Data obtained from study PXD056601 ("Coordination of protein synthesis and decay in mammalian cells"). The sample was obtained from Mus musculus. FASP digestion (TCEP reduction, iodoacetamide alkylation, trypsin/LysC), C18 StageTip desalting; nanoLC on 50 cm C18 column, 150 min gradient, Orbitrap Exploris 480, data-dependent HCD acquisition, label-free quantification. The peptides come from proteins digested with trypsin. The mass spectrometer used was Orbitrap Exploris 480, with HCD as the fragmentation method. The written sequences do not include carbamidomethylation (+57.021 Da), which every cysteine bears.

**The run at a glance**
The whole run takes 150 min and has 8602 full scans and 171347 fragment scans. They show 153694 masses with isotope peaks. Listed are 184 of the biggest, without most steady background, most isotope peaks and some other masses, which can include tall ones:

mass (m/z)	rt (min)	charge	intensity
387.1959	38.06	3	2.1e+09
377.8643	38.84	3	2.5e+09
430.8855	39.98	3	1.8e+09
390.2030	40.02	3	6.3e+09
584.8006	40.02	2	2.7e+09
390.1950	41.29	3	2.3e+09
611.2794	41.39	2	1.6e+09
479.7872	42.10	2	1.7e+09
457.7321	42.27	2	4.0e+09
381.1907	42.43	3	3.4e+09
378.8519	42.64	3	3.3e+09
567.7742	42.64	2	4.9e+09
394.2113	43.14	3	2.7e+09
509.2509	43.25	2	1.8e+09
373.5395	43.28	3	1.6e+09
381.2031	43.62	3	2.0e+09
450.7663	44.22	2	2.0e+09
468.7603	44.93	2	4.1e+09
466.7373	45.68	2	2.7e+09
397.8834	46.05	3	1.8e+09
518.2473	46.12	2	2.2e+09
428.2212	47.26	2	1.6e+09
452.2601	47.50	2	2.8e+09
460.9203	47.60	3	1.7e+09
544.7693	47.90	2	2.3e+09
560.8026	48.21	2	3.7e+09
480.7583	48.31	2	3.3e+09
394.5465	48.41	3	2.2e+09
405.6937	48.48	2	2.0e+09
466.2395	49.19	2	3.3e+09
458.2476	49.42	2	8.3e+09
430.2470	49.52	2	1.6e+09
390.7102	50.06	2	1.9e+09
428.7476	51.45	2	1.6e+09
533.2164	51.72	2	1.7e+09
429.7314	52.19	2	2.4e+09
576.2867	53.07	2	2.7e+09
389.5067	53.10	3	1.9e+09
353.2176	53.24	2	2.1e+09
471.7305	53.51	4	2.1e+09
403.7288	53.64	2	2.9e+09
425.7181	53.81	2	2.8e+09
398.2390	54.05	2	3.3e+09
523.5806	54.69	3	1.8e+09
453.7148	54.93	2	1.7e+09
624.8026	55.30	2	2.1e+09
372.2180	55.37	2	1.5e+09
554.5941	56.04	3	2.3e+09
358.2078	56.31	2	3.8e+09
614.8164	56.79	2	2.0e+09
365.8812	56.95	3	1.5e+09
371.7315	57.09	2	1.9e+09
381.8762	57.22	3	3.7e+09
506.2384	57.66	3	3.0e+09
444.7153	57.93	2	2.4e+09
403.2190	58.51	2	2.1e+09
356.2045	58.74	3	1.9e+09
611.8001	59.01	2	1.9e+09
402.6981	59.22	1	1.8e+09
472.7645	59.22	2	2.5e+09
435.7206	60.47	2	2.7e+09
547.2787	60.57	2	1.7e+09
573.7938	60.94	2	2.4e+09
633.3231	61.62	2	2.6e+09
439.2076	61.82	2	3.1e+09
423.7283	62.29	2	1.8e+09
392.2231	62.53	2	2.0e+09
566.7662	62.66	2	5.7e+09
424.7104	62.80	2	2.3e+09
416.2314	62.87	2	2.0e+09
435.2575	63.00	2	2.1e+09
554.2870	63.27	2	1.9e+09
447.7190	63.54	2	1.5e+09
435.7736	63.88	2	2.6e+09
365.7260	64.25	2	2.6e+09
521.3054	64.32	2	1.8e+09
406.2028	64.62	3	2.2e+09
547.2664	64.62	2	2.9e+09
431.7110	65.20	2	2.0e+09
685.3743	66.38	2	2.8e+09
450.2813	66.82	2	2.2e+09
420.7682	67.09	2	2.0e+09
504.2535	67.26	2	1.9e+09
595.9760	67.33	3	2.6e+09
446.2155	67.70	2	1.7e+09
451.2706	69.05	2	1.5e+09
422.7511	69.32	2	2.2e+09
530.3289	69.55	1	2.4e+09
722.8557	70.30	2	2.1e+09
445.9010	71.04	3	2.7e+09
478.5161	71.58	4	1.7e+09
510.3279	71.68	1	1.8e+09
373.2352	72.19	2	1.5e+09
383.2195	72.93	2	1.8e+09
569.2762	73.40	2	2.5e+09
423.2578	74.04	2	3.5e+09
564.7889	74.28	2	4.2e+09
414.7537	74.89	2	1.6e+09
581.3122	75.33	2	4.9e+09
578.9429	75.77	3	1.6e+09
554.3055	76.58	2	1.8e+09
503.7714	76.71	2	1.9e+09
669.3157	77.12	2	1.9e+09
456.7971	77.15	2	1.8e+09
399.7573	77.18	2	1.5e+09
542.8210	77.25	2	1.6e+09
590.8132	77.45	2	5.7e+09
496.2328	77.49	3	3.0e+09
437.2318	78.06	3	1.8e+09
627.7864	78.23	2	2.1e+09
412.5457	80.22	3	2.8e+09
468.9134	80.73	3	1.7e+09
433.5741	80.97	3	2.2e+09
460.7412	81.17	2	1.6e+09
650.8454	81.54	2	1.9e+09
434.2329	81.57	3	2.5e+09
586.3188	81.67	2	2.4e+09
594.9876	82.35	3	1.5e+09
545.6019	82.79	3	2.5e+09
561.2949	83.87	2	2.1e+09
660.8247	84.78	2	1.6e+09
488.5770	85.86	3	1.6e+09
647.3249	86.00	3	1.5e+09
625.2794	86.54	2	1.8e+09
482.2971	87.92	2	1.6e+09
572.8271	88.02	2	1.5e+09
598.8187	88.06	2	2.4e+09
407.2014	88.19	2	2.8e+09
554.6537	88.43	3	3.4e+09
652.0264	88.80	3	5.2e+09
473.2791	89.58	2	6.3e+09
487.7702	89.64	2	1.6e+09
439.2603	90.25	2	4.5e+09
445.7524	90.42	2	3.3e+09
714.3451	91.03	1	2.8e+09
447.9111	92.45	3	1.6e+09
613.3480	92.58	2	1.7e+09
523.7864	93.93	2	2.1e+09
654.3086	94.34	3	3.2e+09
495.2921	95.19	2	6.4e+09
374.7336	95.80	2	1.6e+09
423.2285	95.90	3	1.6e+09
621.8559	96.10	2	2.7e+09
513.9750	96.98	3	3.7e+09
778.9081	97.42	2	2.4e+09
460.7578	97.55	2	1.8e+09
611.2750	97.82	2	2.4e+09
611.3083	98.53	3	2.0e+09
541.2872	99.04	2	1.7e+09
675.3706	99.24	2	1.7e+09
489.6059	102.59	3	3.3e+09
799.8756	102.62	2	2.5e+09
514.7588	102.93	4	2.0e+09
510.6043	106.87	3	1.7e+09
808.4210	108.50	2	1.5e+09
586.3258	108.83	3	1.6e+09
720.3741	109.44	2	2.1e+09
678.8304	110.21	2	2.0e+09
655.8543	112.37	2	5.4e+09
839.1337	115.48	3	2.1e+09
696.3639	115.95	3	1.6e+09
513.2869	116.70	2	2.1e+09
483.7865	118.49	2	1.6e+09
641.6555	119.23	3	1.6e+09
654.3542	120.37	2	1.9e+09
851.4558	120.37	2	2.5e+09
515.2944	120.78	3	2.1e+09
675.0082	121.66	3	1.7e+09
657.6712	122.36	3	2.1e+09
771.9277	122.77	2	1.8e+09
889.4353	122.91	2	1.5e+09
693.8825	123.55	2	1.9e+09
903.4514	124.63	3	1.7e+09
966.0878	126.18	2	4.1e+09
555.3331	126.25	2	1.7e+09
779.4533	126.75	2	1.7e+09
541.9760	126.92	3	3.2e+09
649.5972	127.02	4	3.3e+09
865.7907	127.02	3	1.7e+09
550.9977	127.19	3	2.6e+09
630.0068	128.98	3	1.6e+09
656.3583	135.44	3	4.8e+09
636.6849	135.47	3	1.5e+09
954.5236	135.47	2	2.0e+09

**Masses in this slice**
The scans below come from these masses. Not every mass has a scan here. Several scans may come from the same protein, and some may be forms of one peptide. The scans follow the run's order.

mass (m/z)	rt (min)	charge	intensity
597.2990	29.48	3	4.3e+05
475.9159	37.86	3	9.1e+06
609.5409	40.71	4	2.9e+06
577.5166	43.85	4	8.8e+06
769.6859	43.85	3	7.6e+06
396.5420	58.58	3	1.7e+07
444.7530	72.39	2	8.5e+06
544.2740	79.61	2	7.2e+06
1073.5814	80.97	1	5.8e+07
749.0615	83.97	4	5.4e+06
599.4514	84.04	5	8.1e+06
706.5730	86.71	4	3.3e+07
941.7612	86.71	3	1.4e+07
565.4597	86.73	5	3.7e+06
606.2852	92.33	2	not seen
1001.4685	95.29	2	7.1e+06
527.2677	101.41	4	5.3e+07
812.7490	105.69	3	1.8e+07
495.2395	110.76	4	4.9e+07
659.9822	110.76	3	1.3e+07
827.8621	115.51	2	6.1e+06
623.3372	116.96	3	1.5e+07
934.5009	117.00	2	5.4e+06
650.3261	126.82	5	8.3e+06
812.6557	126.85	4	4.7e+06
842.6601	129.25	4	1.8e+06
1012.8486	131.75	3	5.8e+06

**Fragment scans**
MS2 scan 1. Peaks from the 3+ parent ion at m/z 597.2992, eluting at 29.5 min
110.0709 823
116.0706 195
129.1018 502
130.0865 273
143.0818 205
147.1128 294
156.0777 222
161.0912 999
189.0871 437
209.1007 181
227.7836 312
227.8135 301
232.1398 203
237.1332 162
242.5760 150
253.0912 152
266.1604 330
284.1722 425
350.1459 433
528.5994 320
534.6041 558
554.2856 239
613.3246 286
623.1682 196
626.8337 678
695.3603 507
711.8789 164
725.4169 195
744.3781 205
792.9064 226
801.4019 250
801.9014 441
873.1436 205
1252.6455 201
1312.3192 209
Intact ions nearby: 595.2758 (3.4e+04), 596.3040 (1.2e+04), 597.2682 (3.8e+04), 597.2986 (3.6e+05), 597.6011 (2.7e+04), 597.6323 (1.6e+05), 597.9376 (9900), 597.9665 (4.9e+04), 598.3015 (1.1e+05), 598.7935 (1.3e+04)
Candidate: TSPDHPKNDGKTEVHK (probable, 90%)
Annotated peaks: 147.1128 y1, 284.1722 y2, 613.3246 y5, 1252.6455 y11, 626.8337 y11++, 695.3603 y12++, 801.4019 y14++, 534.6041 y14+++, 189.0871 b2, 129.1018 y1-H2O, 130.0865 y1-NH3, 266.1604 y2-H2O, 744.3781 y13-NH3++, 792.9064 y14-NH3++, 161.0912 a2, 237.1332 internal VH, 253.0912 internal DH, 350.1459 internal PDH, 110.0709 Imm-H, 801.9014 y14++ isotope

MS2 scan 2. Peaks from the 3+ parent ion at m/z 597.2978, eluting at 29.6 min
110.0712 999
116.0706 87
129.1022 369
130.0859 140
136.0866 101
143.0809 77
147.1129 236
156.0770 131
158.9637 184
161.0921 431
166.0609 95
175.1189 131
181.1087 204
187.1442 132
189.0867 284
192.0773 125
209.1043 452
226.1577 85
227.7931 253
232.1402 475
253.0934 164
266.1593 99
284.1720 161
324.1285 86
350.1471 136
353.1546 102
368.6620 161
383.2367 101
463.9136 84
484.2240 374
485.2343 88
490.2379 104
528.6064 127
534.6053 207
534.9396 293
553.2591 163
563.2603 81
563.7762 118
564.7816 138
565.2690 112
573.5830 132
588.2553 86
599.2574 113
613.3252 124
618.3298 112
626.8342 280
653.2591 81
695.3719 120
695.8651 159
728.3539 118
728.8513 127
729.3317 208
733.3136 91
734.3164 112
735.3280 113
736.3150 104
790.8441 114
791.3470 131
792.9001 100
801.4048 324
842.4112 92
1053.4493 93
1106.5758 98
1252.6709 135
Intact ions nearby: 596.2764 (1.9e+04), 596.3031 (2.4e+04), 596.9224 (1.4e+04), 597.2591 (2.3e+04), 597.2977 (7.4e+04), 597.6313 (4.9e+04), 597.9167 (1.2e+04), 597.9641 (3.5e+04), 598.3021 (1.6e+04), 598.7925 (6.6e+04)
The same precursor as scan 1 and at about the same time. The peaks in common include that scan's y1, y2, y5, y11, y11++, y12++, y14++ and y14+++.
Candidate: TSPDHPKNDGKTEVHK (probable, 90%)
Annotated peaks: 147.1129 y1, 284.1720 y2, 383.2367 y3, 613.3252 y5, 1252.6709 y11, 626.8342 y11++, 695.3719 y12++, 801.4048 y14++, 534.6053 y14+++, 189.0867 b2, 129.1022 y1-H2O, 130.0859 y1-NH3, 266.1593 y2-H2O, 618.3298 y11-NH3++, 792.9001 y14-NH3++, 161.0921 a2, 350.1471 internal PDH, 110.0712 Imm-H, 534.9396 y14+++ isotope

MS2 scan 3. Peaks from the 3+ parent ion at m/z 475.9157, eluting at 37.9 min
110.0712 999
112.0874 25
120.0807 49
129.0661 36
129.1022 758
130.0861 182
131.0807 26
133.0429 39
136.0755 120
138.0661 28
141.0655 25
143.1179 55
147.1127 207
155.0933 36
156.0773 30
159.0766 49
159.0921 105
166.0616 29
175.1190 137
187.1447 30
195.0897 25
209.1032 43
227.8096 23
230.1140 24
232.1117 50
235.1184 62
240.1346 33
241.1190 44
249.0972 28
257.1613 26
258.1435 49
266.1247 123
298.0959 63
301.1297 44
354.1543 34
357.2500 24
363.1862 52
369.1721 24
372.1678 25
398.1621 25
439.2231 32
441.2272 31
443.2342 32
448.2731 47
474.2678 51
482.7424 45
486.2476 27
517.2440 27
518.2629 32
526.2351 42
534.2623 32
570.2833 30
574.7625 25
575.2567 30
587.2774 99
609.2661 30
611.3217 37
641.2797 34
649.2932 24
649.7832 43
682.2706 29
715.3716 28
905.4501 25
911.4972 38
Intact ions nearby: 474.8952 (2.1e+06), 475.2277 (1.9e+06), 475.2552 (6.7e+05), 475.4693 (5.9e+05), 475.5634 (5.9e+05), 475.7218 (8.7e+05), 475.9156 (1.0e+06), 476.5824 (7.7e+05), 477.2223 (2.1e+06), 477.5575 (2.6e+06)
Candidate: TGKPHTDASSSPLK (probable, 90%)
Annotated peaks: 147.1127 y1, 357.2500 y3, 905.4501 y9, 570.2833 y11++, 159.0766 b2, 129.1022 y1-H2O, 130.0861 y1-NH3, 141.0655 b2-H2O, 574.7625 b12-H2O++, 575.2567 b12-NH3++, 131.0807 a2, 609.2661 internal PHTDAS, 110.0712 Imm-H
Probably co-isolated: MKQEPVKPEEGR/3 at m/z 476.58, with 175.1190 y1, 517.2440 b4, 587.2774 y5, 715.3716 y6, 911.4972 y8

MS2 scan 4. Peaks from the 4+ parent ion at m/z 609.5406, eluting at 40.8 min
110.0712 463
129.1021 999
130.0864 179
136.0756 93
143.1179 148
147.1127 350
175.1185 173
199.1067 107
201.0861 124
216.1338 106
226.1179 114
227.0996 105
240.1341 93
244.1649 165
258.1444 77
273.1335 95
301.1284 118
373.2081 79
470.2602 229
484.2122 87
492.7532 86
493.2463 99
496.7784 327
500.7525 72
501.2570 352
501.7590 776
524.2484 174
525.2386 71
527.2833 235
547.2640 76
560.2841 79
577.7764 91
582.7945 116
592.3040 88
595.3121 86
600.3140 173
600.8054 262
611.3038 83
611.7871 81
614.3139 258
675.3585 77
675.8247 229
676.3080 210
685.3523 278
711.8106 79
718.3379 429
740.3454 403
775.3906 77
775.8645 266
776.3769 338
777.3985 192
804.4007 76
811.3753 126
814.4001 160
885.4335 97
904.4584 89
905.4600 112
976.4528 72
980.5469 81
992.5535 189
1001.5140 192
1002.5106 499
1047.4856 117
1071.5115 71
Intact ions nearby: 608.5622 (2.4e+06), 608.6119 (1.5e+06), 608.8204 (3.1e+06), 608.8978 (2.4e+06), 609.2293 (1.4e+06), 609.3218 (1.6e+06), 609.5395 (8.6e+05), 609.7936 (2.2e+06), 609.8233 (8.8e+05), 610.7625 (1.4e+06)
Candidate: KKNQEAGHEAAGEEAAEASGPPEK (secure, 99%)
Annotated peaks: 147.1127 y1, 373.2081 y3, 470.2602 y4, 527.2833 y5, 614.3139 y6, 685.3523 y7, 814.4001 y8, 885.4335 y9, 129.1021 b2++, 582.7945 b11++, 611.3038 b12++, 675.8247 b13++, 740.3454 b14++, 775.8645 b15++, 811.3753 b16++, 130.0864 y1-NH3, 258.1444 y2-H2O, 110.0712 Imm-H

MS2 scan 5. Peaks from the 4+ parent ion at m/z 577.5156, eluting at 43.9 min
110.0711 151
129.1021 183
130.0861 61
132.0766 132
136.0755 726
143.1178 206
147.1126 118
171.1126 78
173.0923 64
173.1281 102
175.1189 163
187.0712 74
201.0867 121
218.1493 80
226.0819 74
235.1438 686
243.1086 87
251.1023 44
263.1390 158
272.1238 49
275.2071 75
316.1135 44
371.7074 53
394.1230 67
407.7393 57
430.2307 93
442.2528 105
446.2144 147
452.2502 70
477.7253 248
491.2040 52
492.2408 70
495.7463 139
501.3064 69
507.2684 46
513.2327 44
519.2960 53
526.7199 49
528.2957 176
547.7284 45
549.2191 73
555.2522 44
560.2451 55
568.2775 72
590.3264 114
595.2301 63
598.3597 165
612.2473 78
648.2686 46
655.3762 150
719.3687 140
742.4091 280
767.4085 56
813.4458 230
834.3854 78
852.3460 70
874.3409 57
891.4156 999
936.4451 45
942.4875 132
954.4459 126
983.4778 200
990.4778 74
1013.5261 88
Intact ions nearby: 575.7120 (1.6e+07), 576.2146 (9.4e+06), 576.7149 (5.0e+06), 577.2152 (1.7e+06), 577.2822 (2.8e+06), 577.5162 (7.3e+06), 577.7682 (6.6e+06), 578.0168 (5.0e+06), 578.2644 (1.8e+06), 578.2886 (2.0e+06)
Candidate: NQEAGHEAAGEEAAEASGPPEKK (secure, 99%)
Annotated peaks: 147.1126 y1, 275.2071 y2, 501.3064 y4, 598.3597 y5, 655.3762 y6, 742.4091 y7, 371.7074 y7++, 813.4458 y8, 942.4875 y9, 1013.5261 y10, 507.2684 y10++, 243.1086 b2, 547.7284 b11++, 612.2473 b12++, 129.1021 y1-H2O, 130.0861 y1-NH3, 226.0819 b2-NH3, 272.1238 internal EAA, 316.1135 internal GEE, 452.2502 internal PPEK, 110.0711 Imm-H

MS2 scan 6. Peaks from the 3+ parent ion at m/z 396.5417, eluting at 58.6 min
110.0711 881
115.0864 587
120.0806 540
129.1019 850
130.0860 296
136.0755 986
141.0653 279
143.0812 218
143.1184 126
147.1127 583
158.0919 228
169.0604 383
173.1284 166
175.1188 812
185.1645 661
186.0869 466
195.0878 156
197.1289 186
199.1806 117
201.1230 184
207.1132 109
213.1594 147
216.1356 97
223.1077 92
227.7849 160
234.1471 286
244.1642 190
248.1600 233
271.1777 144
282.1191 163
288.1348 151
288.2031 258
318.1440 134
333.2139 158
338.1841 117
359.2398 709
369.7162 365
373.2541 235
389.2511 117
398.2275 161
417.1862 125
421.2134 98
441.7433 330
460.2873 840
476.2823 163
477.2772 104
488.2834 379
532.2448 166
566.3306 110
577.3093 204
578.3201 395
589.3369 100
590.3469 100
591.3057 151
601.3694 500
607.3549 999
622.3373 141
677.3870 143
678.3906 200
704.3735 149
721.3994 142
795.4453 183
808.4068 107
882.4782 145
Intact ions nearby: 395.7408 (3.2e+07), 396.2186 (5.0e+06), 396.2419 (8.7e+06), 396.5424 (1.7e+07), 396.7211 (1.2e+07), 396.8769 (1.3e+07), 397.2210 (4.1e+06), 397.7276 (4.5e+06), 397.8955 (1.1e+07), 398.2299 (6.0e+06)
Candidate: AAYSGHIDVVR (secure, 99%)
Annotated peaks: 175.1188 y1, 373.2541 y3, 488.2834 y4, 601.3694 y5, 369.7162 y6++, 795.4453 y7, 398.2275 y7++, 882.4782 y8, 441.7433 y8++, 143.0812 b2, 158.0919 y1-NH3, 721.3994 y6-NH3, 288.1348 b3-H2O, 115.0864 a2, 282.1191 internal SGH, 110.0711 Imm-H, 136.0755 Imm-Y

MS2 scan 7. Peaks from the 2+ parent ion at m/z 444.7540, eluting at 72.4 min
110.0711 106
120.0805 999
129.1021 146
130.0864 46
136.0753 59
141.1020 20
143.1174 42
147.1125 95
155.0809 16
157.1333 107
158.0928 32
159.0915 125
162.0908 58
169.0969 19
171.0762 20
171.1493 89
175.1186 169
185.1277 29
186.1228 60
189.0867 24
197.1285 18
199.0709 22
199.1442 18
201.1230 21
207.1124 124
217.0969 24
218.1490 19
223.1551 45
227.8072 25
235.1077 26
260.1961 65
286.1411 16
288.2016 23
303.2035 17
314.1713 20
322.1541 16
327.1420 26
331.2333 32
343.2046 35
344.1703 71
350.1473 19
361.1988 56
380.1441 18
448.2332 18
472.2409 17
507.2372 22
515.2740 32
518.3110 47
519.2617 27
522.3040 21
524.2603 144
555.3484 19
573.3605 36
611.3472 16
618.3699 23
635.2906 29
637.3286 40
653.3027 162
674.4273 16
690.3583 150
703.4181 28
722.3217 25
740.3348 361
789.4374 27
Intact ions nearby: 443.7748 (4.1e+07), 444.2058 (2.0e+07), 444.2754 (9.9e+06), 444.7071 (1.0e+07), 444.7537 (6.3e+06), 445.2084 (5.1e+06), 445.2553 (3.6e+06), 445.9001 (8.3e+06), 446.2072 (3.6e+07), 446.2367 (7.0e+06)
Candidate: VVGDLMVR (favoured, 80%) / ESVELALK (outside chance, 15%)
Annotated peaks, assuming the first: 175.1186 y1, 518.3110 y4, 690.3583 y6, 199.1442 b2, 158.0928 y1-NH3, 171.1493 a2

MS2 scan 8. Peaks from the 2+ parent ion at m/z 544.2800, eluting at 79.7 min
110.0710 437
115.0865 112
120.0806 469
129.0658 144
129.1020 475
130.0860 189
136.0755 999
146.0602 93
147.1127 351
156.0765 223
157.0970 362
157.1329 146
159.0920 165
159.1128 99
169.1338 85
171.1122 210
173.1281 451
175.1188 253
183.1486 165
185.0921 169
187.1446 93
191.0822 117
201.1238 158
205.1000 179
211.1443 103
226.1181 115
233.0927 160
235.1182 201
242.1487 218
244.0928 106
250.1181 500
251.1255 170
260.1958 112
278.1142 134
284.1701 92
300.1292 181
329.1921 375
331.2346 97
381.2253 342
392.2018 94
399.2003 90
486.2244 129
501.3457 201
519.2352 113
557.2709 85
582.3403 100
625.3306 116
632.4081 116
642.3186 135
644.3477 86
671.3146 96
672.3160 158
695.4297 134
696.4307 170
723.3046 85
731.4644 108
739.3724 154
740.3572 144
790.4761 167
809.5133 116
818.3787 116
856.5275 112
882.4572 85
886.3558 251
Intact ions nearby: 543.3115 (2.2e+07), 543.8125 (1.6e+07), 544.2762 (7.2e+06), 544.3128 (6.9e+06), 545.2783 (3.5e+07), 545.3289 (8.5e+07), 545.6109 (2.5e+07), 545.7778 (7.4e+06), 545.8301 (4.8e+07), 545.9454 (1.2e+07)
Candidate: IGVFNASVGSH (secure, 98%)
Annotated peaks: 156.0765 y1, 300.1292 y3, 399.2003 y4, 486.2244 y5, 557.2709 y6, 671.3146 y7, 818.3787 y8, 171.1122 b2, 110.0710 Imm-H, 120.0806 Imm-F

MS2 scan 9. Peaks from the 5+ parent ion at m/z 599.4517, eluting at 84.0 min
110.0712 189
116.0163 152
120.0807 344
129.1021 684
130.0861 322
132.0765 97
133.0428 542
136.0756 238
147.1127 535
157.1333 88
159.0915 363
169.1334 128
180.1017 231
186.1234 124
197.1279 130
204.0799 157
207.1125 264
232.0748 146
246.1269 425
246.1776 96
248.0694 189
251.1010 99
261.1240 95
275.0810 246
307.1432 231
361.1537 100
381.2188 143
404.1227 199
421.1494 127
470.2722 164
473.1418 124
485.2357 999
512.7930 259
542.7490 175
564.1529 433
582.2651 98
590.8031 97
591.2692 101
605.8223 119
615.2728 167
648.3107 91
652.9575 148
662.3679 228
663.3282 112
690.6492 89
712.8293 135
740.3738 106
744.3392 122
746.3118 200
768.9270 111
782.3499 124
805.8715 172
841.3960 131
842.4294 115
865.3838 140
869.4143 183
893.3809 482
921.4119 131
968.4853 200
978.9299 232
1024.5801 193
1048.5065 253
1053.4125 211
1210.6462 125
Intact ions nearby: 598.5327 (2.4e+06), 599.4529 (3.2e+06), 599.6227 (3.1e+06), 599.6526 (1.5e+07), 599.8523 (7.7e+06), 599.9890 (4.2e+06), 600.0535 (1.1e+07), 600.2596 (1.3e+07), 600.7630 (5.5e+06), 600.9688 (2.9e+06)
Candidate: NCECLSCIDCGKDFWGDDYKSHVK (secure, 99%)
Annotated peaks: 147.1127 y1, 246.1776 y2, 470.2722 y4, 381.2188 y6++, 1048.5065 y9, 841.3960 y14++, 921.4119 y15++, 978.9299 y16++, 652.9575 y16+++, 690.6492 y17+++, 275.0810 b2, 404.1227 b3, 564.1529 b4, 129.1021 y1-H2O, 130.0861 y1-NH3, 361.1537 internal CLS, 110.0712 Imm-H, 120.0807 Imm-F, 133.0428 Imm-C(cam), 136.0756 Imm-Y, 159.0915 Imm-W

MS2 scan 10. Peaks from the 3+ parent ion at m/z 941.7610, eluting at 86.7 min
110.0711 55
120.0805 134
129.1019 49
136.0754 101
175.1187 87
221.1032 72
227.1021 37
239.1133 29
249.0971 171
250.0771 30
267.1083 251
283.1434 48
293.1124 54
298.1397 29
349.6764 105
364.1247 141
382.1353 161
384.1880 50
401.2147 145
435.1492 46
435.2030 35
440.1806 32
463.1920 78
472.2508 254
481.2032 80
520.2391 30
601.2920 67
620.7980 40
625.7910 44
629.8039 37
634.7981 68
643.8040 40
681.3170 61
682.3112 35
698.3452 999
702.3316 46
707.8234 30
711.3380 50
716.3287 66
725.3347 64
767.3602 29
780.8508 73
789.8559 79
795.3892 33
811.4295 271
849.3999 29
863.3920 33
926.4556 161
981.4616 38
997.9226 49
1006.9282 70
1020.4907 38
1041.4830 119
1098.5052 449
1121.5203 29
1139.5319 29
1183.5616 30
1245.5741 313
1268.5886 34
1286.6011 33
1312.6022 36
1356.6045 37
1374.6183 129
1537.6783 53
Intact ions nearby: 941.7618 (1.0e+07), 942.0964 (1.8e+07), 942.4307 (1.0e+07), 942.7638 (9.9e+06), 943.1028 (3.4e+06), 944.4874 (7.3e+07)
Candidate: EHDVKKEDGTFYEFGDDIPEAPER (secure, 99%)
Annotated peaks: 175.1187 y1, 401.2147 y3, 472.2508 y4, 601.2920 y5, 698.3452 y6, 349.6764 y6++, 811.4295 y7, 926.4556 y8, 1041.4830 y9, 1098.5052 y10, 1245.5741 y11, 1374.6183 y12, 1537.6783 y13, 267.1083 b2, 382.1353 b3, 481.2032 b4, 981.4616 b8, 1139.5319 b10, 1286.6011 b11, 643.8040 b11++, 725.3347 b12++, 789.8559 b13++, 863.3920 b14++, 1006.9282 b17++, 384.1880 y3-NH3, 681.3170 y6-NH3, 1356.6045 y12-H2O, 249.0971 b2-H2O, 364.1247 b3-H2O, 463.1920 b4-H2O, 1121.5203 b10-H2O, 1268.5886 b11-H2O, 634.7981 b11-H2O++, 716.3287 b12-H2O++, 780.8508 b13-H2O++, 997.9226 b17-H2O++, 239.1133 a2, 227.1021 internal PE, 293.1124 internal YE, 298.1397 internal PEA, 435.1492 internal FGDD, 440.1806 internal FYE, 110.0711 Imm-H, 120.0805 Imm-F, 136.0754 Imm-Y

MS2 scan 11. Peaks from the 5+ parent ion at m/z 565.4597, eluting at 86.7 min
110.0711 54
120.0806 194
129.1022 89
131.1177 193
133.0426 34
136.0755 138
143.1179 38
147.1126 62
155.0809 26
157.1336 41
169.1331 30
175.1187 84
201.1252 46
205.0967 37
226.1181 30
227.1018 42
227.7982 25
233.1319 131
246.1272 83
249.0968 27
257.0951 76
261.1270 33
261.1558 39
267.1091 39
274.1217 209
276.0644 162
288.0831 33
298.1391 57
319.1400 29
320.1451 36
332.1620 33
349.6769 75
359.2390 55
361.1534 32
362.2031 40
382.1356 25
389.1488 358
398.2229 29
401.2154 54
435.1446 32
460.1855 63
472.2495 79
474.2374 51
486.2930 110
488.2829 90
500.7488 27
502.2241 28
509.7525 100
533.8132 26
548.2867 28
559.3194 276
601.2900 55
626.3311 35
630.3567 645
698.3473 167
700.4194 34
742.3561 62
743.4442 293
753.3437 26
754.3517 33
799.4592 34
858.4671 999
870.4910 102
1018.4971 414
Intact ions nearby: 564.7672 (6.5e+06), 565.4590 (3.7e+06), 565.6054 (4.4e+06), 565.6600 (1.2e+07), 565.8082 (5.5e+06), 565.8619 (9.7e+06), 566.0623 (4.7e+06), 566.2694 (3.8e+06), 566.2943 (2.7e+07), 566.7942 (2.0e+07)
The same neutral mass as scan 10, at another charge and at about the same time. Recurring here: that scan's b2, b3, y1, y3, y4, y5, y6 and y6++.
Candidate: EHDVKKEDGTFYEFGDDIPEAPER (probable, 90%)
Annotated peaks: 175.1187 y1, 401.2154 y3, 472.2495 y4, 601.2900 y5, 698.3473 y6, 349.6769 y6++, 267.1091 b2, 382.1356 b3, 249.0968 b2-H2O, 110.0711 Imm-H, 120.0806 Imm-F, 136.0755 Imm-Y
Probably co-isolated: ICDIAAELAR/2 at m/z 566.29, with 274.1217 b2, 359.2390 y3, 389.1488 b3, 488.2829 y4, 559.3194 y5, 630.3567 y6, 743.4442 y7, 858.4671 y8, 1018.4971 y9

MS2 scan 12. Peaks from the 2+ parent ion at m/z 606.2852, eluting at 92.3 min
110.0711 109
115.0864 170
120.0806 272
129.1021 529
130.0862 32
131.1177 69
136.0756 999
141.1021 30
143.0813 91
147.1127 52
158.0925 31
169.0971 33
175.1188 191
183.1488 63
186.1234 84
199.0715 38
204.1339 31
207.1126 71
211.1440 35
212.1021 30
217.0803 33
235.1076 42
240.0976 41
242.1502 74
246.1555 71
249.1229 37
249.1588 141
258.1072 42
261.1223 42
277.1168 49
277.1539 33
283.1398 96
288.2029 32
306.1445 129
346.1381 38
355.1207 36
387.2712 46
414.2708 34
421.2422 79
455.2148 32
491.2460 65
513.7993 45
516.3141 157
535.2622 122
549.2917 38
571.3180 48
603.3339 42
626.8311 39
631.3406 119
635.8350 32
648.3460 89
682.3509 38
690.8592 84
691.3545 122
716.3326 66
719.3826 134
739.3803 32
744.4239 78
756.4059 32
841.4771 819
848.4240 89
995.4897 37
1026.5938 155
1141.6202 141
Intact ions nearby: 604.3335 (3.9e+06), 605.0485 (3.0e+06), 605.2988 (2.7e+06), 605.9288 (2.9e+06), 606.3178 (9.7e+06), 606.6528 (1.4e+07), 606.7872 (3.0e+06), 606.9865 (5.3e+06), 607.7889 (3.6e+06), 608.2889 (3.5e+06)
Candidate: ESFEAISSWR (secure, 99%)
Annotated peaks: 175.1188 y1, 535.2622 y4, 648.3460 y5, 719.3826 y6, 848.4240 y7, 995.4897 y8, 217.0803 b2, 158.0925 y1-NH3, 199.0715 b2-H2O, 346.1381 b3-H2O, 120.0806 Imm-F

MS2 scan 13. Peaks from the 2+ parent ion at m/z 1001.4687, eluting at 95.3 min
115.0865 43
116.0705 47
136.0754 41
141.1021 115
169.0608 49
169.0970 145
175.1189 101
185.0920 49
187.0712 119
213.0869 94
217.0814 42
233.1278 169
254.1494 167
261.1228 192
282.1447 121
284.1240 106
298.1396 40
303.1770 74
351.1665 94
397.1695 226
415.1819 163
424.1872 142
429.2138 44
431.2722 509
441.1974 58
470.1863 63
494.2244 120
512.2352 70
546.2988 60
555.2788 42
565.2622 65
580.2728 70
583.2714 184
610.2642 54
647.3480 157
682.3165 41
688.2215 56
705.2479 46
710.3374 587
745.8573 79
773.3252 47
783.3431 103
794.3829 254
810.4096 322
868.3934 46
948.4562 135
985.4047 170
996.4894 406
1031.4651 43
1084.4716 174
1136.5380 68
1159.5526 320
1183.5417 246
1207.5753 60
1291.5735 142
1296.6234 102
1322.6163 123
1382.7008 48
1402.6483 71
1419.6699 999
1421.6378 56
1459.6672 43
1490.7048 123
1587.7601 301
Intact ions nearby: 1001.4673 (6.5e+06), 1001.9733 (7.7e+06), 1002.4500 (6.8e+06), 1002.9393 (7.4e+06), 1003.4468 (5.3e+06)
Candidate: EGIDPAPYYWYTDQRK (secure, 99%)
Annotated peaks: 431.2722 y3, 546.2988 y4, 647.3480 y5, 810.4096 y6, 996.4894 y7, 1159.5526 y8, 1322.6163 y9, 1419.6699 y10, 710.3374 y10++, 1490.7048 y11, 745.8573 y11++, 1587.7601 y12, 794.3829 y12++, 187.0712 b2, 415.1819 b4, 512.2352 b5, 583.2714 b6, 1402.6483 y10-NH3, 169.0608 b2-H2O, 282.1447 b3-H2O, 397.1695 b4-H2O, 494.2244 b5-H2O, 565.2622 b6-H2O, 555.2788 a6, 141.1021 internal PA-CO, 169.0970 internal PA, 185.0920 internal DP-CO, 213.0869 internal DP, 233.1278 internal PY-CO, 261.1228 internal PY, 284.1240 internal DPA, 424.1872 internal PYY, 429.2138 internal PAPY, 610.2642 internal PYYW, 773.3252 internal PYYWY, 136.0754 Imm-Y
Probably co-isolated: TDMDNQIVVSDYAQMDR/2 at m/z 1000.94, with 175.1189 y1, 217.0814 b2, 705.2479 b6, 783.3431 y6, 985.4047 y8, 1084.4716 y9, 1183.5417 y10, 1296.6234 y11

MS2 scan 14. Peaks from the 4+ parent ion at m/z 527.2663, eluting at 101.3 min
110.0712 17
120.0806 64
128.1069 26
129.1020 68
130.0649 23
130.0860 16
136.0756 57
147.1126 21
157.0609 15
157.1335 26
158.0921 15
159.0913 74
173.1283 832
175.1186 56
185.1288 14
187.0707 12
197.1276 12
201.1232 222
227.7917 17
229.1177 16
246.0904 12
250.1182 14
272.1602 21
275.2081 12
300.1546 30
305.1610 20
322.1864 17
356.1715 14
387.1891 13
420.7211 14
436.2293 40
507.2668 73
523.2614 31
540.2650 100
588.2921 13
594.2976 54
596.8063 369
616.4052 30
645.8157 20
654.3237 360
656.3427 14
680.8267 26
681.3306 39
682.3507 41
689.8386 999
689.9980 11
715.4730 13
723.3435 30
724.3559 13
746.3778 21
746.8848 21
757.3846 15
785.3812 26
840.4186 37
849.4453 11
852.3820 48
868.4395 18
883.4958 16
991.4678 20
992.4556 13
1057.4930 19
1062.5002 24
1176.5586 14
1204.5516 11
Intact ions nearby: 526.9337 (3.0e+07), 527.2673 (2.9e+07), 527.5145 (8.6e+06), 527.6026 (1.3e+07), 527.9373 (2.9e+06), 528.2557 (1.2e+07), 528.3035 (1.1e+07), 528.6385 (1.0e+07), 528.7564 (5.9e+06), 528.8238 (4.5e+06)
Candidate: MNYSDAIEWLKEHDVKK (probable, 90%)
Annotated peaks: 147.1126 y1, 275.2081 y2, 883.4958 y7, 849.4453 y14++, 246.0904 b2, 129.1020 y1-H2O, 130.0860 y1-NH3, 110.0712 Imm-H, 136.0756 Imm-Y, 159.0913 Imm-W

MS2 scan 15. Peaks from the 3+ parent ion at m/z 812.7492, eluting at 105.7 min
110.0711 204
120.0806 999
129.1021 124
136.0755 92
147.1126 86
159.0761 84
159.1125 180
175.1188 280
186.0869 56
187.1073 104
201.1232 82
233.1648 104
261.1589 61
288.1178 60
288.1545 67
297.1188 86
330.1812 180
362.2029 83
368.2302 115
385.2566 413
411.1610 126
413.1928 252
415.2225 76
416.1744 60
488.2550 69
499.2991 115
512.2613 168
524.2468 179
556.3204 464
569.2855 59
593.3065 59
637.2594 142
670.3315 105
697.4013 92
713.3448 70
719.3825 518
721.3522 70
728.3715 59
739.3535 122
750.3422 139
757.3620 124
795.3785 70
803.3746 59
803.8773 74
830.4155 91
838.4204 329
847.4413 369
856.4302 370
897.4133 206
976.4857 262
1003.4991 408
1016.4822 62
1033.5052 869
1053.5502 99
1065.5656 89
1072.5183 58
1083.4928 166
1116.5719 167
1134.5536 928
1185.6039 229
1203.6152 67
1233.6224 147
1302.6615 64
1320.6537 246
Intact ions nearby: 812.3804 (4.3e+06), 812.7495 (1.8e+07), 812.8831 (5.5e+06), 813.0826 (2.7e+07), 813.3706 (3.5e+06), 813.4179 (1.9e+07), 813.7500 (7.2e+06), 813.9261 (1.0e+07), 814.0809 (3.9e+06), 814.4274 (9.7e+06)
Candidate: FQHVGTSVFLSVTGEQYGNPIR (secure, 99%)
Annotated peaks: 175.1188 y1, 385.2566 y3, 499.2991 y4, 556.3204 y5, 719.3825 y6, 847.4413 y7, 976.4857 y8, 1033.5052 y9, 1134.5536 y10, 1233.6224 y11, 1320.6537 y12, 413.1928 b3, 512.2613 b4, 569.2855 b5, 670.3315 b6, 757.3620 b7, 856.4302 b8, 1003.4991 b9, 1203.6152 b11, 368.2302 y3-NH3, 830.4155 y7-NH3, 1016.4822 y9-NH3, 739.3535 b7-H2O, 838.4204 b8-H2O, 1185.6039 b11-H2O, 593.3065 b11-H2O++, 159.0761 internal GT, 159.1125 internal SV-CO, 187.1073 internal SV, 201.1232 internal LS, 233.1648 internal FL-CO, 261.1589 internal FL, 288.1178 internal TGE, 288.1545 internal TSV, 416.1744 internal TGEQ, 110.0711 Imm-H, 120.0806 Imm-F, 136.0755 Imm-Y
Probably co-isolated: QGQNLWFLCDSQK/2 at m/z 812.38, with 147.1126 y1, 186.0869 b2, 362.2029 y3, 637.2594 y5, 750.3422 y6, 897.4133 y7, 1083.4928 y8

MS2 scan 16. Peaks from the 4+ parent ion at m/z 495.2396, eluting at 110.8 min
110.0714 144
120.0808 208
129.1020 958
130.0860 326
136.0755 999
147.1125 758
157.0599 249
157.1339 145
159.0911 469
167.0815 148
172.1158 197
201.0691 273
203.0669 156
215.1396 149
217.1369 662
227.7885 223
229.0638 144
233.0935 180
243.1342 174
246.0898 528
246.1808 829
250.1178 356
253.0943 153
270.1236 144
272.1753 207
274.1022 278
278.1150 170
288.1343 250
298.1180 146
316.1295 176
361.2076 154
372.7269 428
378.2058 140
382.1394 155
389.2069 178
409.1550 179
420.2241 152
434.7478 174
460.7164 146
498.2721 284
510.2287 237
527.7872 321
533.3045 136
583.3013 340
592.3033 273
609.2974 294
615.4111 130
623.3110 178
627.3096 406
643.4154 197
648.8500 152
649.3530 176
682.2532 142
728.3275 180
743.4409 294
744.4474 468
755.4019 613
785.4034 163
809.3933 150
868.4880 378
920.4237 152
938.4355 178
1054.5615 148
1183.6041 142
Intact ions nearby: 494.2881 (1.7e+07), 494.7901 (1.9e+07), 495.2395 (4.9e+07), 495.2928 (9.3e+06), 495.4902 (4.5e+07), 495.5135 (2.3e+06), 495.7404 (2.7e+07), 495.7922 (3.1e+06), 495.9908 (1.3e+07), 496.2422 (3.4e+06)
Against scan 14, the neutral mass is about 128.11 Da lighter. Shared peaks include that scan's b2 and y1. Moved by the same mass, divided by the ion's charge: that scan's y7 to 755.4019 (y6 here), y14++ to 785.4034 (y13++ here).
Candidate: MNYSDAIEWLKEHDVK (secure, 99%)
Annotated peaks: 147.1125 y1, 246.1808 y2, 361.2076 y3, 498.2721 y4, 627.3096 y5, 755.4019 y6, 378.2058 y6++, 868.4880 y7, 434.7478 y7++, 1054.5615 y8, 527.7872 y8++, 1183.6041 y9, 592.3033 y9++, 648.8500 y10++, 785.4034 y13++, 246.0898 b2, 409.1550 b3, 682.2532 b6, 129.1020 y1-H2O, 130.0860 y1-NH3, 609.2974 y5-H2O, 583.3013 y9-H2O++, 229.0638 b2-NH3, 203.0669 internal SD, 215.1396 internal IE-CO, 243.1342 internal IE, 250.1178 internal NY-CO, 253.0943 internal HD, 274.1022 internal SDA, 278.1150 internal NY, 288.1343 internal EW-CO, 298.1180 internal EW-H2O, 316.1295 internal EW, 510.2287 internal KEHD, 110.0714 Imm-H, 136.0755 Imm-Y, 159.0911 Imm-W, 649.3530 y10++ isotope

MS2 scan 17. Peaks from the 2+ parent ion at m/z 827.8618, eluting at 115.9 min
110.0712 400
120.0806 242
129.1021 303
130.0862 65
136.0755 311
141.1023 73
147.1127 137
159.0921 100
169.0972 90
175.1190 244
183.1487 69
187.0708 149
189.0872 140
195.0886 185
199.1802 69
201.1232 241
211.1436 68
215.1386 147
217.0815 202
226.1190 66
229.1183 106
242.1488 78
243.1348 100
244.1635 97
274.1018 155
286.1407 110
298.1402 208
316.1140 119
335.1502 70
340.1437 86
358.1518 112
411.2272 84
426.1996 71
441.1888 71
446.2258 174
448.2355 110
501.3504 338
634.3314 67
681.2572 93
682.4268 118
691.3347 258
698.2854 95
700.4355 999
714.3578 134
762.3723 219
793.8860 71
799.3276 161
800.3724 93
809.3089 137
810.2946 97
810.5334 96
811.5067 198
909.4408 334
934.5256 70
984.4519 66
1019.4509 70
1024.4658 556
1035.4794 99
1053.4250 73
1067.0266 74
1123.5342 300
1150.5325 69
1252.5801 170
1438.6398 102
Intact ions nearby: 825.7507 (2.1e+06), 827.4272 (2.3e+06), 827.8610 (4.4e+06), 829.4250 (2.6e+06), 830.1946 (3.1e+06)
Candidate: SEGEEVDFAGWLCR (secure, 99%)
Annotated peaks: 175.1190 y1, 335.1502 y2, 448.2355 y3, 691.3347 y5, 762.3723 y6, 909.4408 y7, 1024.4658 y8, 1123.5342 y9, 1252.5801 y10, 1438.6398 y12, 217.0815 b2, 274.1018 b3, 189.0872 a2, 316.1140 internal EGE, 120.0806 Imm-F, 159.0921 Imm-W

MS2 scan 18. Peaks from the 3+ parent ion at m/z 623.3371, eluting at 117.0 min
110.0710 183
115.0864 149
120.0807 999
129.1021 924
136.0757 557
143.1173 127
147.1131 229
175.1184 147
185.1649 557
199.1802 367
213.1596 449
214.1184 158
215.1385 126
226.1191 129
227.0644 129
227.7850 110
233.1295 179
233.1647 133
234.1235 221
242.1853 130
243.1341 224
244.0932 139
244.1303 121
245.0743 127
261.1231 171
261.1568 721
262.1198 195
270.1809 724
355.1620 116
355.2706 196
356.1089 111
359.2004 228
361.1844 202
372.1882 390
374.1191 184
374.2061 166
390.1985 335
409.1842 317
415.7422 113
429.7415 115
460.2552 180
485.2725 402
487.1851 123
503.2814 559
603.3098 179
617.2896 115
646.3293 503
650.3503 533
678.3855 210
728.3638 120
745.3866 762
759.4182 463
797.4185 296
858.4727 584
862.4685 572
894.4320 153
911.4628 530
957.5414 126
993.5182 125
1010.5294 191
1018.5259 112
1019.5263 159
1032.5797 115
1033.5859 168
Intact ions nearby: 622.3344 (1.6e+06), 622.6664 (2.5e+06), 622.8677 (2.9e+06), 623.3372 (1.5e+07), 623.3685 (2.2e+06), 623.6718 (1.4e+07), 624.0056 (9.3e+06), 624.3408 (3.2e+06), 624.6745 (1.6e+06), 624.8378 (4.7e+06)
Candidate: LKQDPYLVNFFLENK (secure, 99%)
Annotated peaks: 147.1131 y1, 261.1568 y2, 390.1985 y3, 503.2814 y4, 650.3503 y5, 797.4185 y6, 911.4628 y7, 1010.5294 y8, 242.1853 b2, 485.2725 b4, 745.3866 b6, 858.4727 b7, 429.7415 b7++, 957.5414 b8, 129.1021 y1-H2O, 244.1303 y2-NH3, 372.1882 y3-H2O, 894.4320 y7-NH3, 728.3638 b6-NH3, 214.1184 internal VN, 215.1385 internal LE-CO, 233.1295 internal PY-CO, 234.1235 internal NF-CO, 243.1341 internal LE, 244.0932 internal QD, 261.1231 internal PY, 262.1198 internal NF, 361.1844 internal VNF, 374.2061 internal PYL, 409.1842 internal NFF, 120.0807 Imm-F, 136.0757 Imm-Y
Probably co-isolated: IVGIPSPSSLFK/2 at m/z 622.87, with 213.1596 b2, 270.1809 b3, 678.3855 y6, 862.4685 y8, 1032.5797 y10

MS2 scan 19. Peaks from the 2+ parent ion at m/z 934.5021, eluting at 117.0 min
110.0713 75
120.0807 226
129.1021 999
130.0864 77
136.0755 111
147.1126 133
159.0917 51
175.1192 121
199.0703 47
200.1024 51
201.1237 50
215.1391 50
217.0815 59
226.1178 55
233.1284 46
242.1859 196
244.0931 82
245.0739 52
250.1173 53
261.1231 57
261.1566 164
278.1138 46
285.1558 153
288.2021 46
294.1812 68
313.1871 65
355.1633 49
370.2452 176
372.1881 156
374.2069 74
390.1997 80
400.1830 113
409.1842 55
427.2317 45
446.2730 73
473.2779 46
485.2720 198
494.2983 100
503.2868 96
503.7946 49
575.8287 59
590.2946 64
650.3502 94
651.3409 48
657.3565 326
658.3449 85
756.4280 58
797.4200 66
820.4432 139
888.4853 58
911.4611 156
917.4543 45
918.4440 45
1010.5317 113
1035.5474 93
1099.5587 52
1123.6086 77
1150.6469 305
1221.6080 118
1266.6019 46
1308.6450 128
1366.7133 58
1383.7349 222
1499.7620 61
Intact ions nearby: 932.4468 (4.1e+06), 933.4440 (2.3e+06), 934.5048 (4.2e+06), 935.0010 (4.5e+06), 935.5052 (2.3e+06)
Same neutral mass as scan 18, in a different charge state and at about the same time. Shared peaks include that scan's y1, y2, y3, y4, y5, y6, y7 and y8.
Candidate: LKQDPYLVNFFLENK (secure, 99%)
Annotated peaks: 147.1126 y1, 261.1566 y2, 390.1997 y3, 503.2868 y4, 650.3502 y5, 797.4200 y6, 911.4611 y7, 1010.5317 y8, 1123.6086 y9, 1383.7349 y11, 242.1859 b2, 370.2452 b3, 485.2720 b4, 129.1021 y1-H2O, 130.0864 y1-NH3, 372.1881 y3-H2O, 1366.7133 y11-NH3, 374.2069 internal PYL, 409.1842 internal NFF, 473.2779 internal PYLV, 120.0807 Imm-F, 136.0755 Imm-Y

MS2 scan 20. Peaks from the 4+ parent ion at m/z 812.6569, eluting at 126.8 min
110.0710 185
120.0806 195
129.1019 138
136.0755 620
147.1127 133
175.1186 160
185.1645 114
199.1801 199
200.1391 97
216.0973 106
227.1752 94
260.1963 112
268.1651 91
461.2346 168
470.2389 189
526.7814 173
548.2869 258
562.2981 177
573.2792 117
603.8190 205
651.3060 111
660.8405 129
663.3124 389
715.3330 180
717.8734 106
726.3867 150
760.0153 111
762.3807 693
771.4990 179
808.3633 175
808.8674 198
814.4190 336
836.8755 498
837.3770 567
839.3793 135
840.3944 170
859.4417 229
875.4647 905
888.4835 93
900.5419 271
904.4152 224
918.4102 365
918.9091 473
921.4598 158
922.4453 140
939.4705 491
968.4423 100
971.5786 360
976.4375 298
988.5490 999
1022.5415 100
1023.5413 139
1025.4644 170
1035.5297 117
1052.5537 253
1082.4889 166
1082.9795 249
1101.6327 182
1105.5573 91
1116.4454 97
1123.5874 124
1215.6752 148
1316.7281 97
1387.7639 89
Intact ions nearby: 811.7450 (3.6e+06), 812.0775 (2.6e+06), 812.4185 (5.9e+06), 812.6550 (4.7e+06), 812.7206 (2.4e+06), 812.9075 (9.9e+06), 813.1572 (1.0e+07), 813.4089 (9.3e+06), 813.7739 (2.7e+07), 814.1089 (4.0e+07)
Candidate: FRPGDEHHPEVQADGYVDNLAEAVDLLLK (secure, 99%)
Annotated peaks: 147.1127 y1, 260.1963 y2, 771.4990 y7, 900.5419 y8, 971.5786 y9, 1023.5413 y19++, 573.2792 b5, 839.3793 b7, 976.4375 b8, 651.3060 b11++, 715.3330 b12++, 808.3633 b14++, 836.8755 b15++, 918.4102 b16++, 1025.4644 b18++, 1082.4889 b19++, 129.1019 y1-H2O, 110.0710 Imm-H, 120.0806 Imm-F, 136.0755 Imm-Y, 808.8674 b14++ isotope, 837.3770 b15++ isotope, 918.9091 b16++ isotope

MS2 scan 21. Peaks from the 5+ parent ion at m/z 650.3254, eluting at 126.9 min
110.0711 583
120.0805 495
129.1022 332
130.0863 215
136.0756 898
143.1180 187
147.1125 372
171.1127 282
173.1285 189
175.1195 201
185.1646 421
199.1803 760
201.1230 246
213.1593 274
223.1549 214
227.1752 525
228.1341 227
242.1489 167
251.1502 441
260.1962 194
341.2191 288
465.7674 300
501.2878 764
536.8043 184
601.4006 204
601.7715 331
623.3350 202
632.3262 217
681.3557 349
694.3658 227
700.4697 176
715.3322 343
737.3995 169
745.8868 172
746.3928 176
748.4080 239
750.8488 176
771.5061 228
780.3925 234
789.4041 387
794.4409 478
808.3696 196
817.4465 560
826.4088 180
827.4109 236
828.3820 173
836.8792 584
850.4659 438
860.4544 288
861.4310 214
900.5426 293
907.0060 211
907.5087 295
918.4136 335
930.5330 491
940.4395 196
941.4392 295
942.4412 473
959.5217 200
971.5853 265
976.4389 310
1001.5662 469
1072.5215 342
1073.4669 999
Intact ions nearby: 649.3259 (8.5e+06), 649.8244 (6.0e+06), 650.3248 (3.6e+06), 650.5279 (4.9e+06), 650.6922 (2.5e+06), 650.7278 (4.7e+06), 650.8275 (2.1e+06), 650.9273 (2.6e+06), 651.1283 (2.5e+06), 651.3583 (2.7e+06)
Same neutral mass as scan 20, at another charge and at about the same time. Recurring here: that scan's b14++, b15++, b16++, y1, y2, y7, y8 and y9.
Candidate: FRPGDEHHPEVQADGYVDNLAEAVDLLLK (secure, 99%)
Annotated peaks: 147.1125 y1, 260.1962 y2, 601.4006 y5, 700.4697 y6, 771.5061 y7, 900.5426 y8, 971.5853 y9, 976.4389 b8, 601.7715 b10++, 715.3322 b12++, 750.8488 b13++, 808.3696 b14++, 836.8792 b15++, 918.4136 b16++, 129.1022 y1-H2O, 130.0863 y1-NH3, 1073.4669 b19-H2O++, 110.0711 Imm-H, 120.0805 Imm-F, 136.0756 Imm-Y

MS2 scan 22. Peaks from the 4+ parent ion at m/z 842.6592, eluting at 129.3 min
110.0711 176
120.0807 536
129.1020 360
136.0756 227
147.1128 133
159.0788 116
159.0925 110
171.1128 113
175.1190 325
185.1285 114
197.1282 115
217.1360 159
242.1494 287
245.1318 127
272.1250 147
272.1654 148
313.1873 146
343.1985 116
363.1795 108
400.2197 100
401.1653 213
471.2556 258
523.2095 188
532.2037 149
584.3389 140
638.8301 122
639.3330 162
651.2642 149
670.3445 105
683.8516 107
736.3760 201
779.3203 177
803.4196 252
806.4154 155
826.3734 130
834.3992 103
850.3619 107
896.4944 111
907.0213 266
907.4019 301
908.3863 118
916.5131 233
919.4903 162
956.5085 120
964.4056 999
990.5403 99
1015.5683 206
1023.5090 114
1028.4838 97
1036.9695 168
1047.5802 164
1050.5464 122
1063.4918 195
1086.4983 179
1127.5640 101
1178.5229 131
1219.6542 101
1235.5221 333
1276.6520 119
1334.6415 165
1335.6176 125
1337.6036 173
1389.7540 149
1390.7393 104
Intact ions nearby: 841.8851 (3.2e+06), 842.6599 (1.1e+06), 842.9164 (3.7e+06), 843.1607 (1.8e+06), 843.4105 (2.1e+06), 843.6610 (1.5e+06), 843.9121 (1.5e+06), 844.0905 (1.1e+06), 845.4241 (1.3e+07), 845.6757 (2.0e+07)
Candidate: SALQAIGVEAHQAIMIGDDIVGDVGGAQQCGMR (secure, 99%)
Annotated peaks: 175.1190 y1, 363.1795 y3, 523.2095 y4, 651.2642 y5, 779.3203 y6, 850.3619 y7, 907.4019 y8, 964.4056 y9, 1063.4918 y10, 1178.5229 y11, 1235.5221 y12, 159.0788 b2, 272.1654 b3, 400.2197 b4, 471.2556 b5, 584.3389 b6, 1276.6520 b13, 638.8301 b13++, 1389.7540 b14, 242.1494 internal AIG, 272.1250 internal VGD, 313.1873 internal ALQ, 401.1653 internal IGDD, 110.0711 Imm-H, 639.3330 b13++ isotope

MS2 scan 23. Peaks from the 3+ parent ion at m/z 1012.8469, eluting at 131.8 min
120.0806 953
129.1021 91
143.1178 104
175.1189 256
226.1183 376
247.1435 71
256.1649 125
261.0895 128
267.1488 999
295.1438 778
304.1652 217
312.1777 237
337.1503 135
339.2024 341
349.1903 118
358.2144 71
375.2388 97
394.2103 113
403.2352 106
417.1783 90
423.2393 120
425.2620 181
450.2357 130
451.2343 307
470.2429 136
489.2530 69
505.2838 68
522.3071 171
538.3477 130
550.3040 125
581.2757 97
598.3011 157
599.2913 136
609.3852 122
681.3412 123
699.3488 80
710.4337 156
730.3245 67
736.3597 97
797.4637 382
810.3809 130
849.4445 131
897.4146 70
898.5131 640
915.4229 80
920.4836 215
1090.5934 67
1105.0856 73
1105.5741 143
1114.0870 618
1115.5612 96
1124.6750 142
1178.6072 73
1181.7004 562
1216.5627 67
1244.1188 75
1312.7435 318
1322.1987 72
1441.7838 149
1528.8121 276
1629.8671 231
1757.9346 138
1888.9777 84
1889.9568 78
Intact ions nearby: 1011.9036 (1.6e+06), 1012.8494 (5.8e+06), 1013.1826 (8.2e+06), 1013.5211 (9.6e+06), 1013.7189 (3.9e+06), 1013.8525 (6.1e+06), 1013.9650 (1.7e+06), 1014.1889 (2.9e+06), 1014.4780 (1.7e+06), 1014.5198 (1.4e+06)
Candidate: FFVGVMEPQLMQTSEMGILTSTALLHR (secure, 99%)
Annotated peaks: 175.1189 y1, 312.1777 y2, 425.2620 y3, 538.3477 y4, 609.3852 y5, 710.4337 y6, 797.4637 y7, 898.5131 y8, 1124.6750 y10, 1181.7004 y11, 1312.7435 y12, 1441.7838 y13, 1528.8121 y14, 1629.8671 y15, 1757.9346 y16, 1888.9777 y17, 1114.0870 y20++, 1178.6072 y21++, 1244.1188 y22++, 295.1438 b2, 394.2103 b3, 451.2343 b4, 550.3040 b5, 681.3412 b6, 810.3809 b7, 1105.0856 y20-H2O++, 1105.5741 y20-NH3++, 267.1488 a2, 423.2393 a4, 522.3071 a5, 226.1183 internal PQ, 247.1435 internal FV, 256.1649 internal VGV, 261.0895 internal ME, 304.1652 internal FVG, 339.2024 internal PQL, 403.2352 internal FVGV, 417.1783 internal GVME, 470.2429 internal PQLM, 598.3011 internal PQLMQ, 699.3488 internal PQLMQT, 120.0806 Imm-F

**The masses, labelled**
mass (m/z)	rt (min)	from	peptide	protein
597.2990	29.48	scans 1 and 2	TSPDHPKNDGKTEVHK	Fhip2a
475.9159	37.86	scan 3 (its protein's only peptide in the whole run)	TGKPHTDASSSPLK	Mgme1 (rests on one peptide)
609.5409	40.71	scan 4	KKNQEAGHEAAGEEAAEASGPPEK	Lyar
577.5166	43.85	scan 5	NQEAGHEAAGEEAAEASGPPEKK	Lyar
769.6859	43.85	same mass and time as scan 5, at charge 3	NQEAGHEAAGEEAAEASGPPEKK	Lyar
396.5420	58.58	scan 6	AAYSGHIDVVR	Ankrd49
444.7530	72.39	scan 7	VVGDLMVR (uncertain)	Fhip2a, if the peptide is right
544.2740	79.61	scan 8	IGVFNASVGSH	Rab23
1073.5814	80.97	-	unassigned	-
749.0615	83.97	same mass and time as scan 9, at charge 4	NCECLSCIDCGKDFWGDDYKSHVK	Lyar
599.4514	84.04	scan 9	NCECLSCIDCGKDFWGDDYKSHVK	Lyar
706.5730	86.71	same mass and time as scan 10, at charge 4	EHDVKKEDGTFYEFGDDIPEAPER	Nars1
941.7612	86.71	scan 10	EHDVKKEDGTFYEFGDDIPEAPER	Nars1
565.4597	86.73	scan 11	EHDVKKEDGTFYEFGDDIPEAPER	Nars1
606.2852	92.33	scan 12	ESFEAISSWR	Rab23
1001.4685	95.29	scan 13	EGIDPAPYYWYTDQRK	Nars1
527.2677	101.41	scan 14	MNYSDAIEWLKEHDVKK	Nars1
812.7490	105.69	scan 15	FQHVGTSVFLSVTGEQYGNPIR	Sdf2l1
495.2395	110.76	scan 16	MNYSDAIEWLKEHDVK	Nars1
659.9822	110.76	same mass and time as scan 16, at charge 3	MNYSDAIEWLKEHDVK	Nars1
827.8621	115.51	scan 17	SEGEEVDFAGWLCR	Map2k2
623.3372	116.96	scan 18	LKQDPYLVNFFLENK	Fhip2a
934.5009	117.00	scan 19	LKQDPYLVNFFLENK	Fhip2a
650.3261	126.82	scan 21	FRPGDEHHPEVQADGYVDNLAEAVDLLLK	Lhpp
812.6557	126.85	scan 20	FRPGDEHHPEVQADGYVDNLAEAVDLLLK	Lhpp
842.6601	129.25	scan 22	SALQAIGVEAHQAIMIGDDIVGDVGGAQQCGMR	Lhpp
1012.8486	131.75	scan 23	FFVGVMEPQLMQTSEMGILTSTALLHR	Fhip2a

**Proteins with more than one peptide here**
- Scans 1, 2, 18, 19 and 23: 3 peptides of FHF complex subunit HOOK interacting protein 2A (Fhip2a, Q8CDM8). These scans cover residues 162-176, 390-416 and 551-566 of its 764 residues. Scan 7 may belong here too.
- Scans 4, 5 and 9: 3 peptides of Cell growth-regulating nucleolar protein (Lyar, Q08288). These scans cover residues 27-50 and 221-245 of its 388 residues.
- Scans 8 and 12: 2 peptides of Ras-related protein Rab-23 (Rab23, P35288). These scans cover residues 95-104 and 191-201 of its 237 residues.
- Scans 10, 11, 13, 14 and 16: 4 peptides of Asparagine--tRNA ligase, cytoplasmic (Nars1, Q8BP47). These scans cover residues 402-436 and 503-518 of its 559 residues.
- Scans 20, 21 and 22: 2 peptides of Phospholysine phosphohistidine inorganic pyrophosphate phosphatase (Lhpp, Q9D7I5). These scans cover residues 197-229 and 238-266 of its 270 residues.